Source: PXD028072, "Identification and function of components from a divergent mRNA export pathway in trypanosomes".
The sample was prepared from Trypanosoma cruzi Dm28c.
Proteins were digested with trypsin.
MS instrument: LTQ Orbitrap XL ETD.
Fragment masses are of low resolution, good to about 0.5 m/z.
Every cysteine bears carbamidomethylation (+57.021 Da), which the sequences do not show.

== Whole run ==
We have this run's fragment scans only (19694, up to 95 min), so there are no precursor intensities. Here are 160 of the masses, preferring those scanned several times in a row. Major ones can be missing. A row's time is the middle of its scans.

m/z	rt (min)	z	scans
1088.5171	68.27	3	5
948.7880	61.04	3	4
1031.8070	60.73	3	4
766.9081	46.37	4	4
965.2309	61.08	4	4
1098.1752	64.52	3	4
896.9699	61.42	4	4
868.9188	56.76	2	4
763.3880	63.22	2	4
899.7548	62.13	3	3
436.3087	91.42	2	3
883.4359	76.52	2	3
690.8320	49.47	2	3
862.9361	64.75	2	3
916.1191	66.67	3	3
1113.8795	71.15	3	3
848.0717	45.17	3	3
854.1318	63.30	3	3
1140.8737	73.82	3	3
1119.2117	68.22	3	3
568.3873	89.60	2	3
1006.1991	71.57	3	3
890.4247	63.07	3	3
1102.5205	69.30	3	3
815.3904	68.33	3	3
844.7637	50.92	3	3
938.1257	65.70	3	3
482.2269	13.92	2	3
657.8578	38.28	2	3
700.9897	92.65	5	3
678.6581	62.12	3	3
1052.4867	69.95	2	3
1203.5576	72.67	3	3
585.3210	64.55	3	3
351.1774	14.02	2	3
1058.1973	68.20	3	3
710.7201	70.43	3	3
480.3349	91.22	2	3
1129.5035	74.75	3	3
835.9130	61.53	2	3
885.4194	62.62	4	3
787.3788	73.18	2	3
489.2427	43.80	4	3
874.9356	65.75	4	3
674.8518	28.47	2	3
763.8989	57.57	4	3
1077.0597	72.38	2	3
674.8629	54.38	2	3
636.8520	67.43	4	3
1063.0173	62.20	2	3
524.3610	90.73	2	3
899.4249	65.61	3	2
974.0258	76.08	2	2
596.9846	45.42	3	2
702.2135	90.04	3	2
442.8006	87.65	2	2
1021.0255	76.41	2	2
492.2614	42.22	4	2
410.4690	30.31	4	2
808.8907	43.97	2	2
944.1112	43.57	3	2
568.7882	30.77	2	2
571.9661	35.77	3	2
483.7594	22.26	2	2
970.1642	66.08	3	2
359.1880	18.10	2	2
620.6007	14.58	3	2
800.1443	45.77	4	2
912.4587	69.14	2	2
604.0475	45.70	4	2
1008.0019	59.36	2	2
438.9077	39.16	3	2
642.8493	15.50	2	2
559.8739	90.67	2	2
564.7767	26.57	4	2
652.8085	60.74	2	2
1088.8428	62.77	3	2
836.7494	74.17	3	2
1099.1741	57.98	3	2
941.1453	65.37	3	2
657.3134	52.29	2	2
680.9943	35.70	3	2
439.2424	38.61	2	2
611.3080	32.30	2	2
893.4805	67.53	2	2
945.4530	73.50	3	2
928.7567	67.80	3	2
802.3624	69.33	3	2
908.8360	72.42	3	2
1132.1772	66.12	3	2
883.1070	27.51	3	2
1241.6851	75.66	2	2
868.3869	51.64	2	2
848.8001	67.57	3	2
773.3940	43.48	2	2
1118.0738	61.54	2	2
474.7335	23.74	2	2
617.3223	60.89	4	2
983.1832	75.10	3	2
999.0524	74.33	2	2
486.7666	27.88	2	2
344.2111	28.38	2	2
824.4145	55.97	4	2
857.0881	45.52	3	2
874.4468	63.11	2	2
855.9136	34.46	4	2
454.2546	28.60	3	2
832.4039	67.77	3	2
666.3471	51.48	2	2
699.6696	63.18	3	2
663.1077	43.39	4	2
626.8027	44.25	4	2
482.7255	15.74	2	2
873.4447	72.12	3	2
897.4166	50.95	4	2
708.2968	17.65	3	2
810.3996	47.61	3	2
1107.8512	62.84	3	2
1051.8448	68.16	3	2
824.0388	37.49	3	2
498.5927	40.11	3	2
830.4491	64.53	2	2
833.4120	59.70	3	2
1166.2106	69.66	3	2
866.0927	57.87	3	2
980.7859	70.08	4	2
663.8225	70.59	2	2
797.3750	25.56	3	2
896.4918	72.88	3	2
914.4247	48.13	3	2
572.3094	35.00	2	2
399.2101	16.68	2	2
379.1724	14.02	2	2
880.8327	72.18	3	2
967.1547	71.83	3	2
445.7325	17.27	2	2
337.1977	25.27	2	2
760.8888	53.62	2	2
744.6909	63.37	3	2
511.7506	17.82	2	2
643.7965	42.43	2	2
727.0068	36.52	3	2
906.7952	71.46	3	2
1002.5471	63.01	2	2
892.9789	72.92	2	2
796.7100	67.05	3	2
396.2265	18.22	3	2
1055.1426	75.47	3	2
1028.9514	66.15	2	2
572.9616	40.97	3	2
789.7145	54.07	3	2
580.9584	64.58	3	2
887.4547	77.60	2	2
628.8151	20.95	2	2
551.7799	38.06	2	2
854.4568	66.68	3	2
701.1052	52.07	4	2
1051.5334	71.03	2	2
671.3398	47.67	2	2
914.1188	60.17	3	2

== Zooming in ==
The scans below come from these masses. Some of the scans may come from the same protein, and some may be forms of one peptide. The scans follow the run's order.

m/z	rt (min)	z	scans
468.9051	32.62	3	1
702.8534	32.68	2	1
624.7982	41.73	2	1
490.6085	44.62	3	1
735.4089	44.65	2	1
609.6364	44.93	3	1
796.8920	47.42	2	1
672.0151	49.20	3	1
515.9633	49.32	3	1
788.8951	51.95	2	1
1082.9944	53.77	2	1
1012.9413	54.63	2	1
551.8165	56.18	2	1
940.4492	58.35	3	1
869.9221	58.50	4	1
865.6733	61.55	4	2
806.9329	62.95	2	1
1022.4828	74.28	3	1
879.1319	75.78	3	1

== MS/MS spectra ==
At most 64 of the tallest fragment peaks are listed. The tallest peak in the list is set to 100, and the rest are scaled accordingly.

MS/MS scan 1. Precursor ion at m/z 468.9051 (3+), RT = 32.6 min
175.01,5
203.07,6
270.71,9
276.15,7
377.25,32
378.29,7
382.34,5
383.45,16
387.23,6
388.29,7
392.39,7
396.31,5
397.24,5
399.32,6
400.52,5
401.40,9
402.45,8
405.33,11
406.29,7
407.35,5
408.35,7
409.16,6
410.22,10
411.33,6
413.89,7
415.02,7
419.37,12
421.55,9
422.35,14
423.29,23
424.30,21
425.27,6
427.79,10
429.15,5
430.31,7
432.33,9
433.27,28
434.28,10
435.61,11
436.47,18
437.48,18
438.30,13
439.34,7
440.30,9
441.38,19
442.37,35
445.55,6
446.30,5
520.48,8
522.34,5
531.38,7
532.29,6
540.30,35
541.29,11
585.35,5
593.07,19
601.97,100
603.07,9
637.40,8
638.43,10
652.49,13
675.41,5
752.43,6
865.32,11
Peptide: TTYKEELYTTR, confident
Peak labels: 203.07 b2; 270.71 y4++; 276.15 y2; 377.25 y3; 378.29 y3 isotope; 433.27 b7++; 435.61 y10+++; 520.48 y8++; 522.34 y4-H2O; 540.30 y4; 541.29 y4 isotope; 601.97 y9++; 652.49 y10++; 752.43 b6; 865.32 b7

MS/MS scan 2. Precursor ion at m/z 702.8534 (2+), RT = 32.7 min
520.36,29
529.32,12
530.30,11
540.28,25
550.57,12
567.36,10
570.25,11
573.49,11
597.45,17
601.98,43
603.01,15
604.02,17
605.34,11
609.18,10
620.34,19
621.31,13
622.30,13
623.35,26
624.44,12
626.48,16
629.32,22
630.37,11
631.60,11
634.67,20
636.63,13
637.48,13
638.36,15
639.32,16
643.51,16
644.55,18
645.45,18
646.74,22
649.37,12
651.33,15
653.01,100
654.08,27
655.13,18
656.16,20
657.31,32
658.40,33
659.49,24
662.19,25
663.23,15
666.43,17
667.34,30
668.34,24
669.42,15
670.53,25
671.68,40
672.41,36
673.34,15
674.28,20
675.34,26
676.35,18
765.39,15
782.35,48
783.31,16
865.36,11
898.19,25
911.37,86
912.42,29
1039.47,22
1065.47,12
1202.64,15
Same neutral mass as scan 1, at another charge and at about the same time. Recurring here: that scan's b7, y4, y8++ and y9++.
Peptide: TTYKEELYTTR, confident
Peak labels: 520.36 y8++; 540.28 y4; 601.98 y9++; 782.35 y6; 783.31 y6 isotope; 865.36 b7; 911.37 y7; 912.42 y7 isotope; 1039.47 y8; 1202.64 y9

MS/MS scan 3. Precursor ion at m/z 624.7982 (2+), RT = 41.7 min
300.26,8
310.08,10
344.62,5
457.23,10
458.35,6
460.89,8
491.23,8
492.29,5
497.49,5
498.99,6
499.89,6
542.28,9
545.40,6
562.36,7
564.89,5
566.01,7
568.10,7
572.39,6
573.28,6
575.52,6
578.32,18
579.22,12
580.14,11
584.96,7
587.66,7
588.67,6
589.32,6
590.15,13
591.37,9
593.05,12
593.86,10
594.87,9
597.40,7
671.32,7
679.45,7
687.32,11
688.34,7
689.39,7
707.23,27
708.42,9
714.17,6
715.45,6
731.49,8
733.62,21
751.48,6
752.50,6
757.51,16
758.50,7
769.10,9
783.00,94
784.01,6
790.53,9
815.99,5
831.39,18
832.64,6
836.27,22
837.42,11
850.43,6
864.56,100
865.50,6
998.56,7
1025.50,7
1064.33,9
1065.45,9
Peptide: IADLEESMNAR, fairly confident
Peak labels: 300.26 b3; 491.23 y4; 542.28 b5; 578.32 y5; 671.32 b6; 707.23 y6; 708.42 y6 isotope; 836.27 y7; 837.42 y7 isotope; 1064.33 y9

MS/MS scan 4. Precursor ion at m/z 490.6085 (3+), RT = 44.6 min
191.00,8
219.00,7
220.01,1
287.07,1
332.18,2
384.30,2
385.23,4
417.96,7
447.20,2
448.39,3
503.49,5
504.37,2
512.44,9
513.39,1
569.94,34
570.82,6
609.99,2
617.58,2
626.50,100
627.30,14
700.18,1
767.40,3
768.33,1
Peptide: AFLDQKPEGVPLR, confident
Peak labels: 191.00 a2; 219.00 b2; 332.18 b3; 384.30 y7++; 385.23 y3; 417.96 y11+++; 447.20 b4; 448.39 y8++; 503.49 y9-H2O++; 512.44 y9++; 569.94 y10++; 626.50 y11++; 767.40 y7; 768.33 y7 isotope

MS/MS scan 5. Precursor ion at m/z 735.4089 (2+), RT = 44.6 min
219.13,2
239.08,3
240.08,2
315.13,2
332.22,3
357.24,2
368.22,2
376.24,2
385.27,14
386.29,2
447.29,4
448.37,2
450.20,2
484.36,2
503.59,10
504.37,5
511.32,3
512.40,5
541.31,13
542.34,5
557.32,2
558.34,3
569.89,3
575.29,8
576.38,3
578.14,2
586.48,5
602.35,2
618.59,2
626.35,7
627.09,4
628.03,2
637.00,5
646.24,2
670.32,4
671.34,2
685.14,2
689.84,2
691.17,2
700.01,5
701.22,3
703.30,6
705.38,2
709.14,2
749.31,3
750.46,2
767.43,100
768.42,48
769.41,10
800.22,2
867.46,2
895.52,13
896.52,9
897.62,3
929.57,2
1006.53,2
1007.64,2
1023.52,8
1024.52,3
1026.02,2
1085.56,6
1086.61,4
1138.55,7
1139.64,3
Same neutral mass as scan 4, in a different charge state and at about the same time. Shared peaks include scan 4's b2, b3, b4, y3, y7, y9++, y10++ and y11++.
Peptide: AFLDQKPEGVPLR, confident
Peak labels: 219.13 b2; 332.22 b3; 368.22 y3-NH3; 385.27 y3; 386.29 y3 isotope; 447.29 b4; 484.36 y4; 503.59 y9-H2O++; 512.40 y9++; 541.31 y5; 542.34 y5 isotope; 557.32 b5-H2O; 558.34 b5-NH3; 569.89 y10++; 575.29 b5; 576.38 b5 isotope; 626.35 y11++; 670.32 y6; 671.34 y6 isotope; 700.01 y12++; 703.30 b6; 749.31 y7-H2O; 767.43 y7; 768.42 y7 isotope; 895.52 y8; 896.52 y8 isotope; 1006.53 y9-NH3; 1007.64 y9-NH3 isotope; 1023.52 y9; 1024.52 y9 isotope; 1085.56 b10; 1086.61 b10 isotope; 1138.55 y10; 1139.64 y10 isotope

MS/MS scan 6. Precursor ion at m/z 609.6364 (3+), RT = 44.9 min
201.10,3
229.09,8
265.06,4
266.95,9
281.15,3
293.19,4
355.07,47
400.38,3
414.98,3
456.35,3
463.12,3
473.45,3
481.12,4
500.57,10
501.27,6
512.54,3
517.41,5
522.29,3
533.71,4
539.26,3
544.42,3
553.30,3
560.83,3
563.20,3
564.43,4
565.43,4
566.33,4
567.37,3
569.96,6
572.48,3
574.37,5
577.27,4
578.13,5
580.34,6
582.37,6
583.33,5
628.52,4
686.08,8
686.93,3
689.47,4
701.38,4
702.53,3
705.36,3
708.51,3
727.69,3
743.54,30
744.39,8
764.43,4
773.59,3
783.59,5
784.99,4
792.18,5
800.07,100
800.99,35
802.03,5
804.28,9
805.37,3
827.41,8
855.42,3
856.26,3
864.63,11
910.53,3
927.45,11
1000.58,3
Peptide: VEIDDRVPVDANMEPK, confident
Peak labels: 201.10 a2; 229.09 b2; 500.57 y9++; 686.08 y12++; 743.54 y13++; 800.07 y14++; 804.28 y7; 805.37 y7 isotope; 827.41 b7; 864.63 y15++; 1000.58 y9

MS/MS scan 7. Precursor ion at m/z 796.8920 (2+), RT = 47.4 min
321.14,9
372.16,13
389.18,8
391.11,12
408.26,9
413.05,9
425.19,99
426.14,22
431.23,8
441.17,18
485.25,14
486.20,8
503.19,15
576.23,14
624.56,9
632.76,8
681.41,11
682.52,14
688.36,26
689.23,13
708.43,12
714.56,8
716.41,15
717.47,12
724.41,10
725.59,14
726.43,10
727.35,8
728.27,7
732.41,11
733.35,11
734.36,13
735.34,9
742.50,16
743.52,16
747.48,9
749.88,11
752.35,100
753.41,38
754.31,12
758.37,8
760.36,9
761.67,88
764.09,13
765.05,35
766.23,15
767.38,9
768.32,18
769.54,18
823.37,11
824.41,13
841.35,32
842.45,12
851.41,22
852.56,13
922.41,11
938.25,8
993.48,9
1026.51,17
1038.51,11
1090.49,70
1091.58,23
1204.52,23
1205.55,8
Peptide: SPGFNPAAVPYTPM(ox)K, confident
Peak labels: 389.18 b4; 391.11 y3; 485.25 b5-H2O; 503.19 b5; 724.41 b8-H2O; 734.36 y6-H2O; 752.35 y6; 753.41 y6 isotope; 823.37 b9-H2O; 824.41 b9-NH3; 841.35 b9; 842.45 b9 isotope; 851.41 y7; 852.56 y7 isotope; 922.41 y8; 993.48 y9; 1090.49 y10; 1091.58 y10 isotope; 1204.52 y11; 1205.55 y11 isotope

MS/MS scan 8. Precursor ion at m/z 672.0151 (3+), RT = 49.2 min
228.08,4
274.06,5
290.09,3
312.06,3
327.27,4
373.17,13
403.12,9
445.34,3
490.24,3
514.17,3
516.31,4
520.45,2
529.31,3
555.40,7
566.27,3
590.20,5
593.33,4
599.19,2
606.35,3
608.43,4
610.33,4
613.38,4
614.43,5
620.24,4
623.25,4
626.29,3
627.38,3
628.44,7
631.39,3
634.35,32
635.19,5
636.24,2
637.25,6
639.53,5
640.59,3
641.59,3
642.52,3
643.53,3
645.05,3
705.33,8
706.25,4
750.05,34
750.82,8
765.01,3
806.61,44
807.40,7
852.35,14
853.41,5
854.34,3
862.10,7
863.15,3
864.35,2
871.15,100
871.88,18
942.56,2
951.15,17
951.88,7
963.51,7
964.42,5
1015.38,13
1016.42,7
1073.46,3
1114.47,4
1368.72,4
Peptide: ICELYPEGIRDPVVPEK, fairly confident
Peak labels: 274.06 b2; 373.17 y3; 403.12 b3; 516.31 b4; 555.40 y10++; 634.35 y16+++; 750.05 y13++; 806.61 y14++; 871.15 y15++; 951.15 y16++

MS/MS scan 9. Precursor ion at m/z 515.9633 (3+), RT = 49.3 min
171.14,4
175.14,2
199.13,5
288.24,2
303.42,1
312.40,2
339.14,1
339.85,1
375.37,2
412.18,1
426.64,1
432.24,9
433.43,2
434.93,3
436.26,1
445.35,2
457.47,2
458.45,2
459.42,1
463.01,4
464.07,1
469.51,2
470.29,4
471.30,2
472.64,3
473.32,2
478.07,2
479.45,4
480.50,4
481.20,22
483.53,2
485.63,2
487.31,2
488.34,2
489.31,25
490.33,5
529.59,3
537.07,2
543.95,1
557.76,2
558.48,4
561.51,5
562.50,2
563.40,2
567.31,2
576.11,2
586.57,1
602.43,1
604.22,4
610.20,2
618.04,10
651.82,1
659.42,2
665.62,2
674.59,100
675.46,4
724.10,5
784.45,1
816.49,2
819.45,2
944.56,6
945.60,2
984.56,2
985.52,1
Peptide: VVILHPDLGIGGAER, confident
Peak labels: 171.14 a2; 199.13 b2; 432.24 y4; 433.43 y4 isotope; 489.31 y5; 490.33 y5 isotope; 529.59 b10++; 557.76 b11++; 561.51 y11++; 618.04 y12++; 674.59 y13++; 724.10 y14++; 944.56 b9; 945.60 b9 isotope; 984.56 y10; 985.52 y10 isotope

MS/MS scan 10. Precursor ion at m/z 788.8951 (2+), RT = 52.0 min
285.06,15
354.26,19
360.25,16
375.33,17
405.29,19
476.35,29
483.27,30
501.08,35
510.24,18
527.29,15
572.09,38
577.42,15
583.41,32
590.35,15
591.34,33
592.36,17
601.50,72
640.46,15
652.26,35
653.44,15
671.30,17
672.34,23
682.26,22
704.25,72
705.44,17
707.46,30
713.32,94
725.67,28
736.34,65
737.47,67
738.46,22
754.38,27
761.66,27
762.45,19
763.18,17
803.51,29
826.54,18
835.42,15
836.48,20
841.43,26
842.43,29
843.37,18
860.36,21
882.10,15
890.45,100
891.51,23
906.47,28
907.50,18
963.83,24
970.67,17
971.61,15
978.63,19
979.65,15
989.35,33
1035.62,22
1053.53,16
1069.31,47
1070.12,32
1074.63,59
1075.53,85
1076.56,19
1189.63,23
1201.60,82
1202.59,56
Against scan 7, the neutral mass is about 15.99 Da lighter. Recurring here: scan 7's b9. Moved by the same mass: scan 7's y3 to 375.33, y6 to 736.34, y7 to 835.42, y8 to 906.47, y10 to 1074.63.
Peptide: SPGFNPAAVPYTPMK, fairly confident
Peak labels: 375.33 y3; 476.35 y4; 671.30 b7; 736.34 y6; 835.42 y7; 841.43 b9; 906.47 y8; 907.50 y8 isotope; 1074.63 y10

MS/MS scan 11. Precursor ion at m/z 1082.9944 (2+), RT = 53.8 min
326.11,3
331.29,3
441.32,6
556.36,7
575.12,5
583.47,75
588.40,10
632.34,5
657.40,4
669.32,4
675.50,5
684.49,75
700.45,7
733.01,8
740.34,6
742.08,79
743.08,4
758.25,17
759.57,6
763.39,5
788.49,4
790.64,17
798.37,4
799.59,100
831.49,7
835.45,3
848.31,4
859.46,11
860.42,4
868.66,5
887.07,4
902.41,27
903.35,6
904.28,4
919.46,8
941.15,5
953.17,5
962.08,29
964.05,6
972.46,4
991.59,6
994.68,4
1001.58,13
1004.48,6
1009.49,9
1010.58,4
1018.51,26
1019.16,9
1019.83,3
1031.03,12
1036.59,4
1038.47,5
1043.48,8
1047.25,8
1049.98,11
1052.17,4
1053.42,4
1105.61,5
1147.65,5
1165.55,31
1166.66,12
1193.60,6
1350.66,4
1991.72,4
Peptide: ELPLDDDSDFVAMEQERR, confident
Peak labels: 331.29 y2; 583.47 y9++; 588.40 y4; 684.49 y11++; 700.45 y5-NH3; 742.08 y12++; 790.64 y13-H2O++; 798.37 b7; 799.59 y13++; 831.49 y6-NH3; 848.31 y6; 902.41 y7-NH3; 903.35 y7-NH3 isotope; 919.46 y7; 962.08 y16++; 972.46 a9; 1001.58 y8-NH3; 1009.49 y17-H2O++; 1018.51 y8; 1165.55 y9; 1166.66 y9 isotope; 1350.66 y11-NH3

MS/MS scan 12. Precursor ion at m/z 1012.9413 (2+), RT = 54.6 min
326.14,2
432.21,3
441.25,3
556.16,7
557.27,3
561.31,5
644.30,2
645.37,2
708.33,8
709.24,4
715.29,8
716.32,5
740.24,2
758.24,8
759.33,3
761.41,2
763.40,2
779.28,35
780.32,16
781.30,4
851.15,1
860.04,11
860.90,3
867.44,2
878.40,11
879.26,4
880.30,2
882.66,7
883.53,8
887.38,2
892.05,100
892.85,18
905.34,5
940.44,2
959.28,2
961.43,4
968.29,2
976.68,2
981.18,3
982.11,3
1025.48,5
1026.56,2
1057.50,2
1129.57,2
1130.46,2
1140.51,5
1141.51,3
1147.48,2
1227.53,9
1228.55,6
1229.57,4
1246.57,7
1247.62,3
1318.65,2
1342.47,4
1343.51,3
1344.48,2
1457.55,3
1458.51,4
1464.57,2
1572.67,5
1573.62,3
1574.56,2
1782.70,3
Peptide: ELPLDDDSDFVSMEQER, leaning; else ELPLDDDSDFVAM(ox)EQER, doubtful
The evidence is split between these peptides.
Peak labels (first sequence): 432.21 y3; 561.31 y4; 761.41 y6-H2O; 779.28 y6; 867.44 b8-H2O; 878.40 y7; 879.26 y7 isotope; 892.05 y15++; 1025.48 y8; 1026.56 y8 isotope; 1129.57 b10-H2O; 1140.51 y9; 1141.51 y9 isotope; 1147.48 b10; 1227.53 y10; 1246.57 b11; 1247.62 b11 isotope; 1342.47 y11; 1343.51 y11 isotope; 1457.55 y12; 1464.57 b13; 1572.67 y13; 1573.62 y13 isotope; 1782.70 y15

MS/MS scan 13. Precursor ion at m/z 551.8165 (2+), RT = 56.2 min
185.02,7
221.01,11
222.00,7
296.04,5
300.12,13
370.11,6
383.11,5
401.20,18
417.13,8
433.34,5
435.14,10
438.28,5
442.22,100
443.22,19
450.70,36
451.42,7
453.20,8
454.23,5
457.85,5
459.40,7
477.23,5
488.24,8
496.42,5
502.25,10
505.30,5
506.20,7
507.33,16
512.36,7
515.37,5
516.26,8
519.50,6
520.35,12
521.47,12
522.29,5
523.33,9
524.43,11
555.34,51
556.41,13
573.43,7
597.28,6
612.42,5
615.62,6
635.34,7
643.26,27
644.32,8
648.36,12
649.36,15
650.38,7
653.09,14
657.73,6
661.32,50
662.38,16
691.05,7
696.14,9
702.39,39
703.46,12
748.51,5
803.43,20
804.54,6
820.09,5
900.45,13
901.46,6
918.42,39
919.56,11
Peptide: ALDTFLPVAR, confident
Peak labels: 185.02 b2; 300.12 b3; 383.11 b4-H2O; 401.20 b4; 442.22 y4; 443.22 y4 isotope; 450.70 y8-H2O++; 507.33 y9-H2O++; 516.26 y9++; 555.34 y5; 556.41 y5 isotope; 643.26 b6-H2O; 644.32 b6-H2O isotope; 661.32 b6; 662.38 b6 isotope; 702.39 y6; 703.46 y6 isotope; 803.43 y7; 804.54 y7 isotope; 900.45 y8-H2O or a9; 918.42 y8; 919.56 y8 isotope

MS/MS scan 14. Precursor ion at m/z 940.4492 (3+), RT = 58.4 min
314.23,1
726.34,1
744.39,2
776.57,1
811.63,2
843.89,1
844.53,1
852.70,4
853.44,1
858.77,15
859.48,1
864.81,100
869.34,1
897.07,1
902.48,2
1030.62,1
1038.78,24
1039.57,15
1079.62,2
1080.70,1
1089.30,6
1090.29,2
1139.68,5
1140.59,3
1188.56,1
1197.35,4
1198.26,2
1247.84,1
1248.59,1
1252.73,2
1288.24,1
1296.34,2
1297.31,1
Peptide: DLPTDTTPDLENDELAPLHNSLENR, fairly confident
Peak labels: 858.77 y23-H2O+++ or y23-NH3+++; 864.81 y23+++; 1038.78 y18++; 1089.30 y19++; 1139.68 y20++; 1197.35 y21++; 1296.34 y23++

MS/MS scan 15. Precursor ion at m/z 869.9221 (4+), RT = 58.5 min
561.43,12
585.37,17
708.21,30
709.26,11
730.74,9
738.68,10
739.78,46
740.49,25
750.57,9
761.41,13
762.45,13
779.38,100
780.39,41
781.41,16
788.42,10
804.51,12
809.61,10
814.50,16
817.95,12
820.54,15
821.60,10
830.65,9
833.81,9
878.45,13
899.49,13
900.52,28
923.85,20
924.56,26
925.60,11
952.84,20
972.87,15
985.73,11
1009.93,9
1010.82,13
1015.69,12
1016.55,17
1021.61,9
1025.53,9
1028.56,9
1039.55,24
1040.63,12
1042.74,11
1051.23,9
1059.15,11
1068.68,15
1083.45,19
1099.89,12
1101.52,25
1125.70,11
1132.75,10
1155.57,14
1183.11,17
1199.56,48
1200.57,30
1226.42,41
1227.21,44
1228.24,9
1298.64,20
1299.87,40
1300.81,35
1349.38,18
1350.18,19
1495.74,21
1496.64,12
Peptide: AFLDQKPEGVPLRELPLDDDSDFVAM(ox)EQER picked at isotope +1, fairly confident
Peak labels: 561.43 y4; 708.21 y5; 709.26 y5 isotope; 779.38 y6; 780.39 y6 isotope; 878.45 y7; 952.84 b17++; 1025.53 y8; 1226.42 b22++; 1227.21 y10; 1228.24 y10 isotope; 1299.87 b23++; 1349.38 b24++

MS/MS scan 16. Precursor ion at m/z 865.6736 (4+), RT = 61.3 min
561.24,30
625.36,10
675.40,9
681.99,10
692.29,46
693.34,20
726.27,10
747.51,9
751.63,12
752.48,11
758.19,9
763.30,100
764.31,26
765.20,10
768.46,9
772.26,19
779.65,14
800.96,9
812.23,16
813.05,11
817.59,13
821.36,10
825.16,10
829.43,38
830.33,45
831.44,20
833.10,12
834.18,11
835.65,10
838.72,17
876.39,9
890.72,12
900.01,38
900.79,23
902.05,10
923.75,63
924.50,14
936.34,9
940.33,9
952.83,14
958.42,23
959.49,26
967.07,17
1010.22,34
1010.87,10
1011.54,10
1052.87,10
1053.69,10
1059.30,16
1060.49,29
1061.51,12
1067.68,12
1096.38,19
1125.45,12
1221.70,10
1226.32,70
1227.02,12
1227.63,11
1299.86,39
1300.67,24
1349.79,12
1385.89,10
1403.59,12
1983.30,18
Peptide: AFLDQKPEGVPLRELPLDDDSDFVAMEQER, confident
Peak labels: 561.24 y4; 675.40 a6 or y5-NH3; 692.29 y5; 693.34 y5 isotope; 763.30 y6; 764.31 y6 isotope; 779.65 b21+++; 835.65 y14++; 900.01 b24+++; 923.75 b25+++; 940.33 y16++; 952.83 b17++; 1010.22 b18++; 1067.68 b19++ or b10-H2O; 1125.45 b20++; 1226.32 b22++; 1299.86 b23++

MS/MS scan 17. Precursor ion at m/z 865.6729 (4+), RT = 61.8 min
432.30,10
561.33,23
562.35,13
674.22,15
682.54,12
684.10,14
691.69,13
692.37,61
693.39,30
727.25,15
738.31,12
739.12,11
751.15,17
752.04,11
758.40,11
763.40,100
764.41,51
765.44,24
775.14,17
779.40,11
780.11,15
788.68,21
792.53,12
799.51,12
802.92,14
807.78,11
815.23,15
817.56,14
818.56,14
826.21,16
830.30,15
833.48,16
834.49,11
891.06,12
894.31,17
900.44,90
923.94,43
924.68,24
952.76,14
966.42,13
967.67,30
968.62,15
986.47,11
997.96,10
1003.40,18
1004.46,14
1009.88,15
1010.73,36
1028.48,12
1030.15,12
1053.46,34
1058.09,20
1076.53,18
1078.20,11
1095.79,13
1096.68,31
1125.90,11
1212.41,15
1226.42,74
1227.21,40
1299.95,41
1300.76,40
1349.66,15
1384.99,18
The same precursor as scan 16 and at about the same time. The peaks in common include scan 16's b17++, b22++, b23++, b25+++, y4, y5 and y6.
Peptide: AFLDQKPEGVPLRELPLDDDSDFVAMEQER, fairly confident
Peak labels: 432.30 y3; 561.33 y4; 692.37 y5; 693.39 y5 isotope; 763.40 y6; 764.41 y6 isotope; 923.94 b25+++; 952.76 b17++; 986.47 b9; 1226.42 b22++; 1299.95 b23++; 1349.66 b24++; 1384.99 b25++

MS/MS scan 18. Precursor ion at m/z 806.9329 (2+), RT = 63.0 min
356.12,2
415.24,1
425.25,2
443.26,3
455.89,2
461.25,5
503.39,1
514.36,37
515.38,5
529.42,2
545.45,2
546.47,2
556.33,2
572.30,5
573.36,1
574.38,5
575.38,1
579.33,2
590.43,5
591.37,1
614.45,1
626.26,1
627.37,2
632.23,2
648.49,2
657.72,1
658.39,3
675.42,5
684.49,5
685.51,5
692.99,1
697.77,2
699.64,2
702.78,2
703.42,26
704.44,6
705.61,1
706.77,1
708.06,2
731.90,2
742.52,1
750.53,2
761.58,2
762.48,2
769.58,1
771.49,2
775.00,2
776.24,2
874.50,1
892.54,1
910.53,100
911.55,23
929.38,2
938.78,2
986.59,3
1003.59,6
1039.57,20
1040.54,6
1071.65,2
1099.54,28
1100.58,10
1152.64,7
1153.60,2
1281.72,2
Peptide: AFLELEPEGIPIER, confident
Peak labels: 443.26 b4-H2O; 461.25 b4; 514.36 y4; 515.38 y4 isotope; 546.47 a5; 574.38 b5; 575.38 b5 isotope; 675.42 a6; 684.49 y6; 703.42 b6; 704.44 b6 isotope; 910.53 y8; 911.55 y8 isotope; 929.38 b8; 986.59 b9; 1039.57 y9; 1040.54 y9 isotope; 1099.54 b10; 1100.58 b10 isotope; 1152.64 y10; 1153.60 y10 isotope

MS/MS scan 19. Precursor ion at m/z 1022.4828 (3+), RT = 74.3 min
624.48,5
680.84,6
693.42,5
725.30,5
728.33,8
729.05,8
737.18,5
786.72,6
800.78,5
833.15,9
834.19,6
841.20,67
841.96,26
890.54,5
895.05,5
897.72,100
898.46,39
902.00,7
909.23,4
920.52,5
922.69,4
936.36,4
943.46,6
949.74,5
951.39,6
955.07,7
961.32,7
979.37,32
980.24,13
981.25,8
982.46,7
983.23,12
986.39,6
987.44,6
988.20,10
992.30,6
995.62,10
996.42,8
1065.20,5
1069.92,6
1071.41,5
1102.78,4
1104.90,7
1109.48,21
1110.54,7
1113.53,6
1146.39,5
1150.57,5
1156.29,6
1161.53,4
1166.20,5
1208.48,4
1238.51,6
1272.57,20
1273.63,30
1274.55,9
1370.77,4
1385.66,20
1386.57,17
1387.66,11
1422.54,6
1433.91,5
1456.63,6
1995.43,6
Peptide: YNPSEEEFLYLPQPVFLNNFSSM(ox)QR, fairly confident
Peak labels: 624.48 y5; 728.33 y12++; 841.20 y14++; 895.05 b15-H2O++; 897.72 y15++; 979.37 y16++; 1109.48 b9; 1110.54 b9 isotope; 1272.57 b10; 1385.66 b11; 1386.57 b11 isotope

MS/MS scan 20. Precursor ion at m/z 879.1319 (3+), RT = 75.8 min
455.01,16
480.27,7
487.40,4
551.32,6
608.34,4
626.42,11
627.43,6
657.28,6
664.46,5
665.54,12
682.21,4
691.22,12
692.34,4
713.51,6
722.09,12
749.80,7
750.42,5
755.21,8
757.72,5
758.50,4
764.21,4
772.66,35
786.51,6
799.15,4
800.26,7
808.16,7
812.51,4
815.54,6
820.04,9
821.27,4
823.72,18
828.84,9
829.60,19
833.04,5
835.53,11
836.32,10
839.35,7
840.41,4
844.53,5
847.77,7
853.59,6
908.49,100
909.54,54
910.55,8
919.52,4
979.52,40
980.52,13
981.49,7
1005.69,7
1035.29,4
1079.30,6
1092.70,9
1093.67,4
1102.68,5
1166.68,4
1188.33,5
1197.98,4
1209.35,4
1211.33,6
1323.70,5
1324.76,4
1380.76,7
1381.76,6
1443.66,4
Peptide: TLPSQVSSAPLELGYLAPFIAAM(ox)SR, confident
Peak labels: 455.01 y8++; 480.27 y4; 551.32 y5; 608.34 b6-H2O; 626.42 b6; 627.43 b6 isotope; 664.46 y6; 691.22 b14++; 772.66 b15++; 820.04 b16-H2O++; 828.84 b16++; 908.49 y8; 909.54 y8 isotope; 979.52 y9; 980.52 y9 isotope; 1005.69 y19++; 1092.70 y10; 1093.67 y10 isotope; 1211.33 y23++; 1323.70 b13; 1324.76 b13 isotope; 1380.76 b14; 1381.76 b14 isotope

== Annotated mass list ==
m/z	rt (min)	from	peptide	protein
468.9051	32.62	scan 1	TTYKEELYTTR	LsmAD domain-containing protein (V5DKQ2)
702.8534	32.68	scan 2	TTYKEELYTTR	LsmAD domain-containing protein (V5DKQ2)
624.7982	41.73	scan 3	IADLEESMNAR	Calpain catalytic domain-containing protein (A0A7J6YAA1)
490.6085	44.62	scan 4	AFLDQKPEGVPLR	Calpain catalytic domain-containing protein (A0A7J6YAA1)
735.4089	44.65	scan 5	AFLDQKPEGVPLR	Calpain catalytic domain-containing protein (A0A7J6YAA1)
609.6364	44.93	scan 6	VEIDDRVPVDANMEPK	Calpain catalytic domain-containing protein (A0A7J6YAA1)
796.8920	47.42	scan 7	SPGFNPAAVPYTPM(ox)K	LsmAD domain-containing protein (V5DKQ2)
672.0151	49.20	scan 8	ICELYPEGIRDPVVPEK	Calpain catalytic domain-containing protein (A0A7J6YAA1)
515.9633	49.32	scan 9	VVILHPDLGIGGAER	Alpha-1,3/1,6-mannosyltransferase ALG2 (A0A2V2VYF2)
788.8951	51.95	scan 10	SPGFNPAAVPYTPMK	LsmAD domain-containing protein (V5DKQ2)
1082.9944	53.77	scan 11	ELPLDDDSDFVAMEQERR	Calpain catalytic domain-containing protein (A0A7J6YAA1)
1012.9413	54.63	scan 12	ELPLDDDSDFVSMEQER (uncertain)	-
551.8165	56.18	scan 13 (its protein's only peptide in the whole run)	ALDTFLPVAR	Uncharacterized protein (V5BEV5) (rests on one peptide)
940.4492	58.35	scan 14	DLPTDTTPDLENDELAPLHNSLENR	Alpha-1,3/1,6-mannosyltransferase ALG2 (A0A2V2VYF2)
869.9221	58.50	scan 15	AFLDQKPEGVPLRELPLDDDSDFVAM(ox)EQER picked at isotope +1	Calpain catalytic domain-containing protein (A0A7J6YAA1)
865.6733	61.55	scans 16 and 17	AFLDQKPEGVPLRELPLDDDSDFVAMEQER	Calpain catalytic domain-containing protein (A0A7J6YAA1)
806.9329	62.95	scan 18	AFLELEPEGIPIER	Calpain catalytic domain-containing protein (A0A7J6YAA1)
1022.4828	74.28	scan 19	YNPSEEEFLYLPQPVFLNNFSSM(ox)QR	Calpain catalytic domain-containing protein (A0A7J6YAA1)
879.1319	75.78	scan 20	TLPSQVSSAPLELGYLAPFIAAM(ox)SR	Calpain catalytic domain-containing protein (A0A7J6YAA1)

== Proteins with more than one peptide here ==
- Scans 1, 2, 7 and 10: 2 peptides of LsmAD domain-containing protein (TCDM_03319, V5DKQ2). These scans cover residues 151-161 and 290-304 of its 551 residues.
- Scans 3, 4, 5, 6, 8, 11, 15, 16, 17, 18, 19 and 20: 9 peptides of Calpain catalytic domain-containing protein (ECC02_003625, A0A7J6YAA1). These scans cover residues 2288-2305, 2683-2712, 2863-2873, 3224-3237, 3307-3348, 3382-3397 and 3550-3574 of its 3921 residues.
- Scans 9 and 14: 2 peptides of Alpha-1,3/1,6-mannosyltransferase ALG2 (C4B63_7g71, A0A2V2VYF2). These scans cover residues 62-76 and 270-294 of its 505 residues.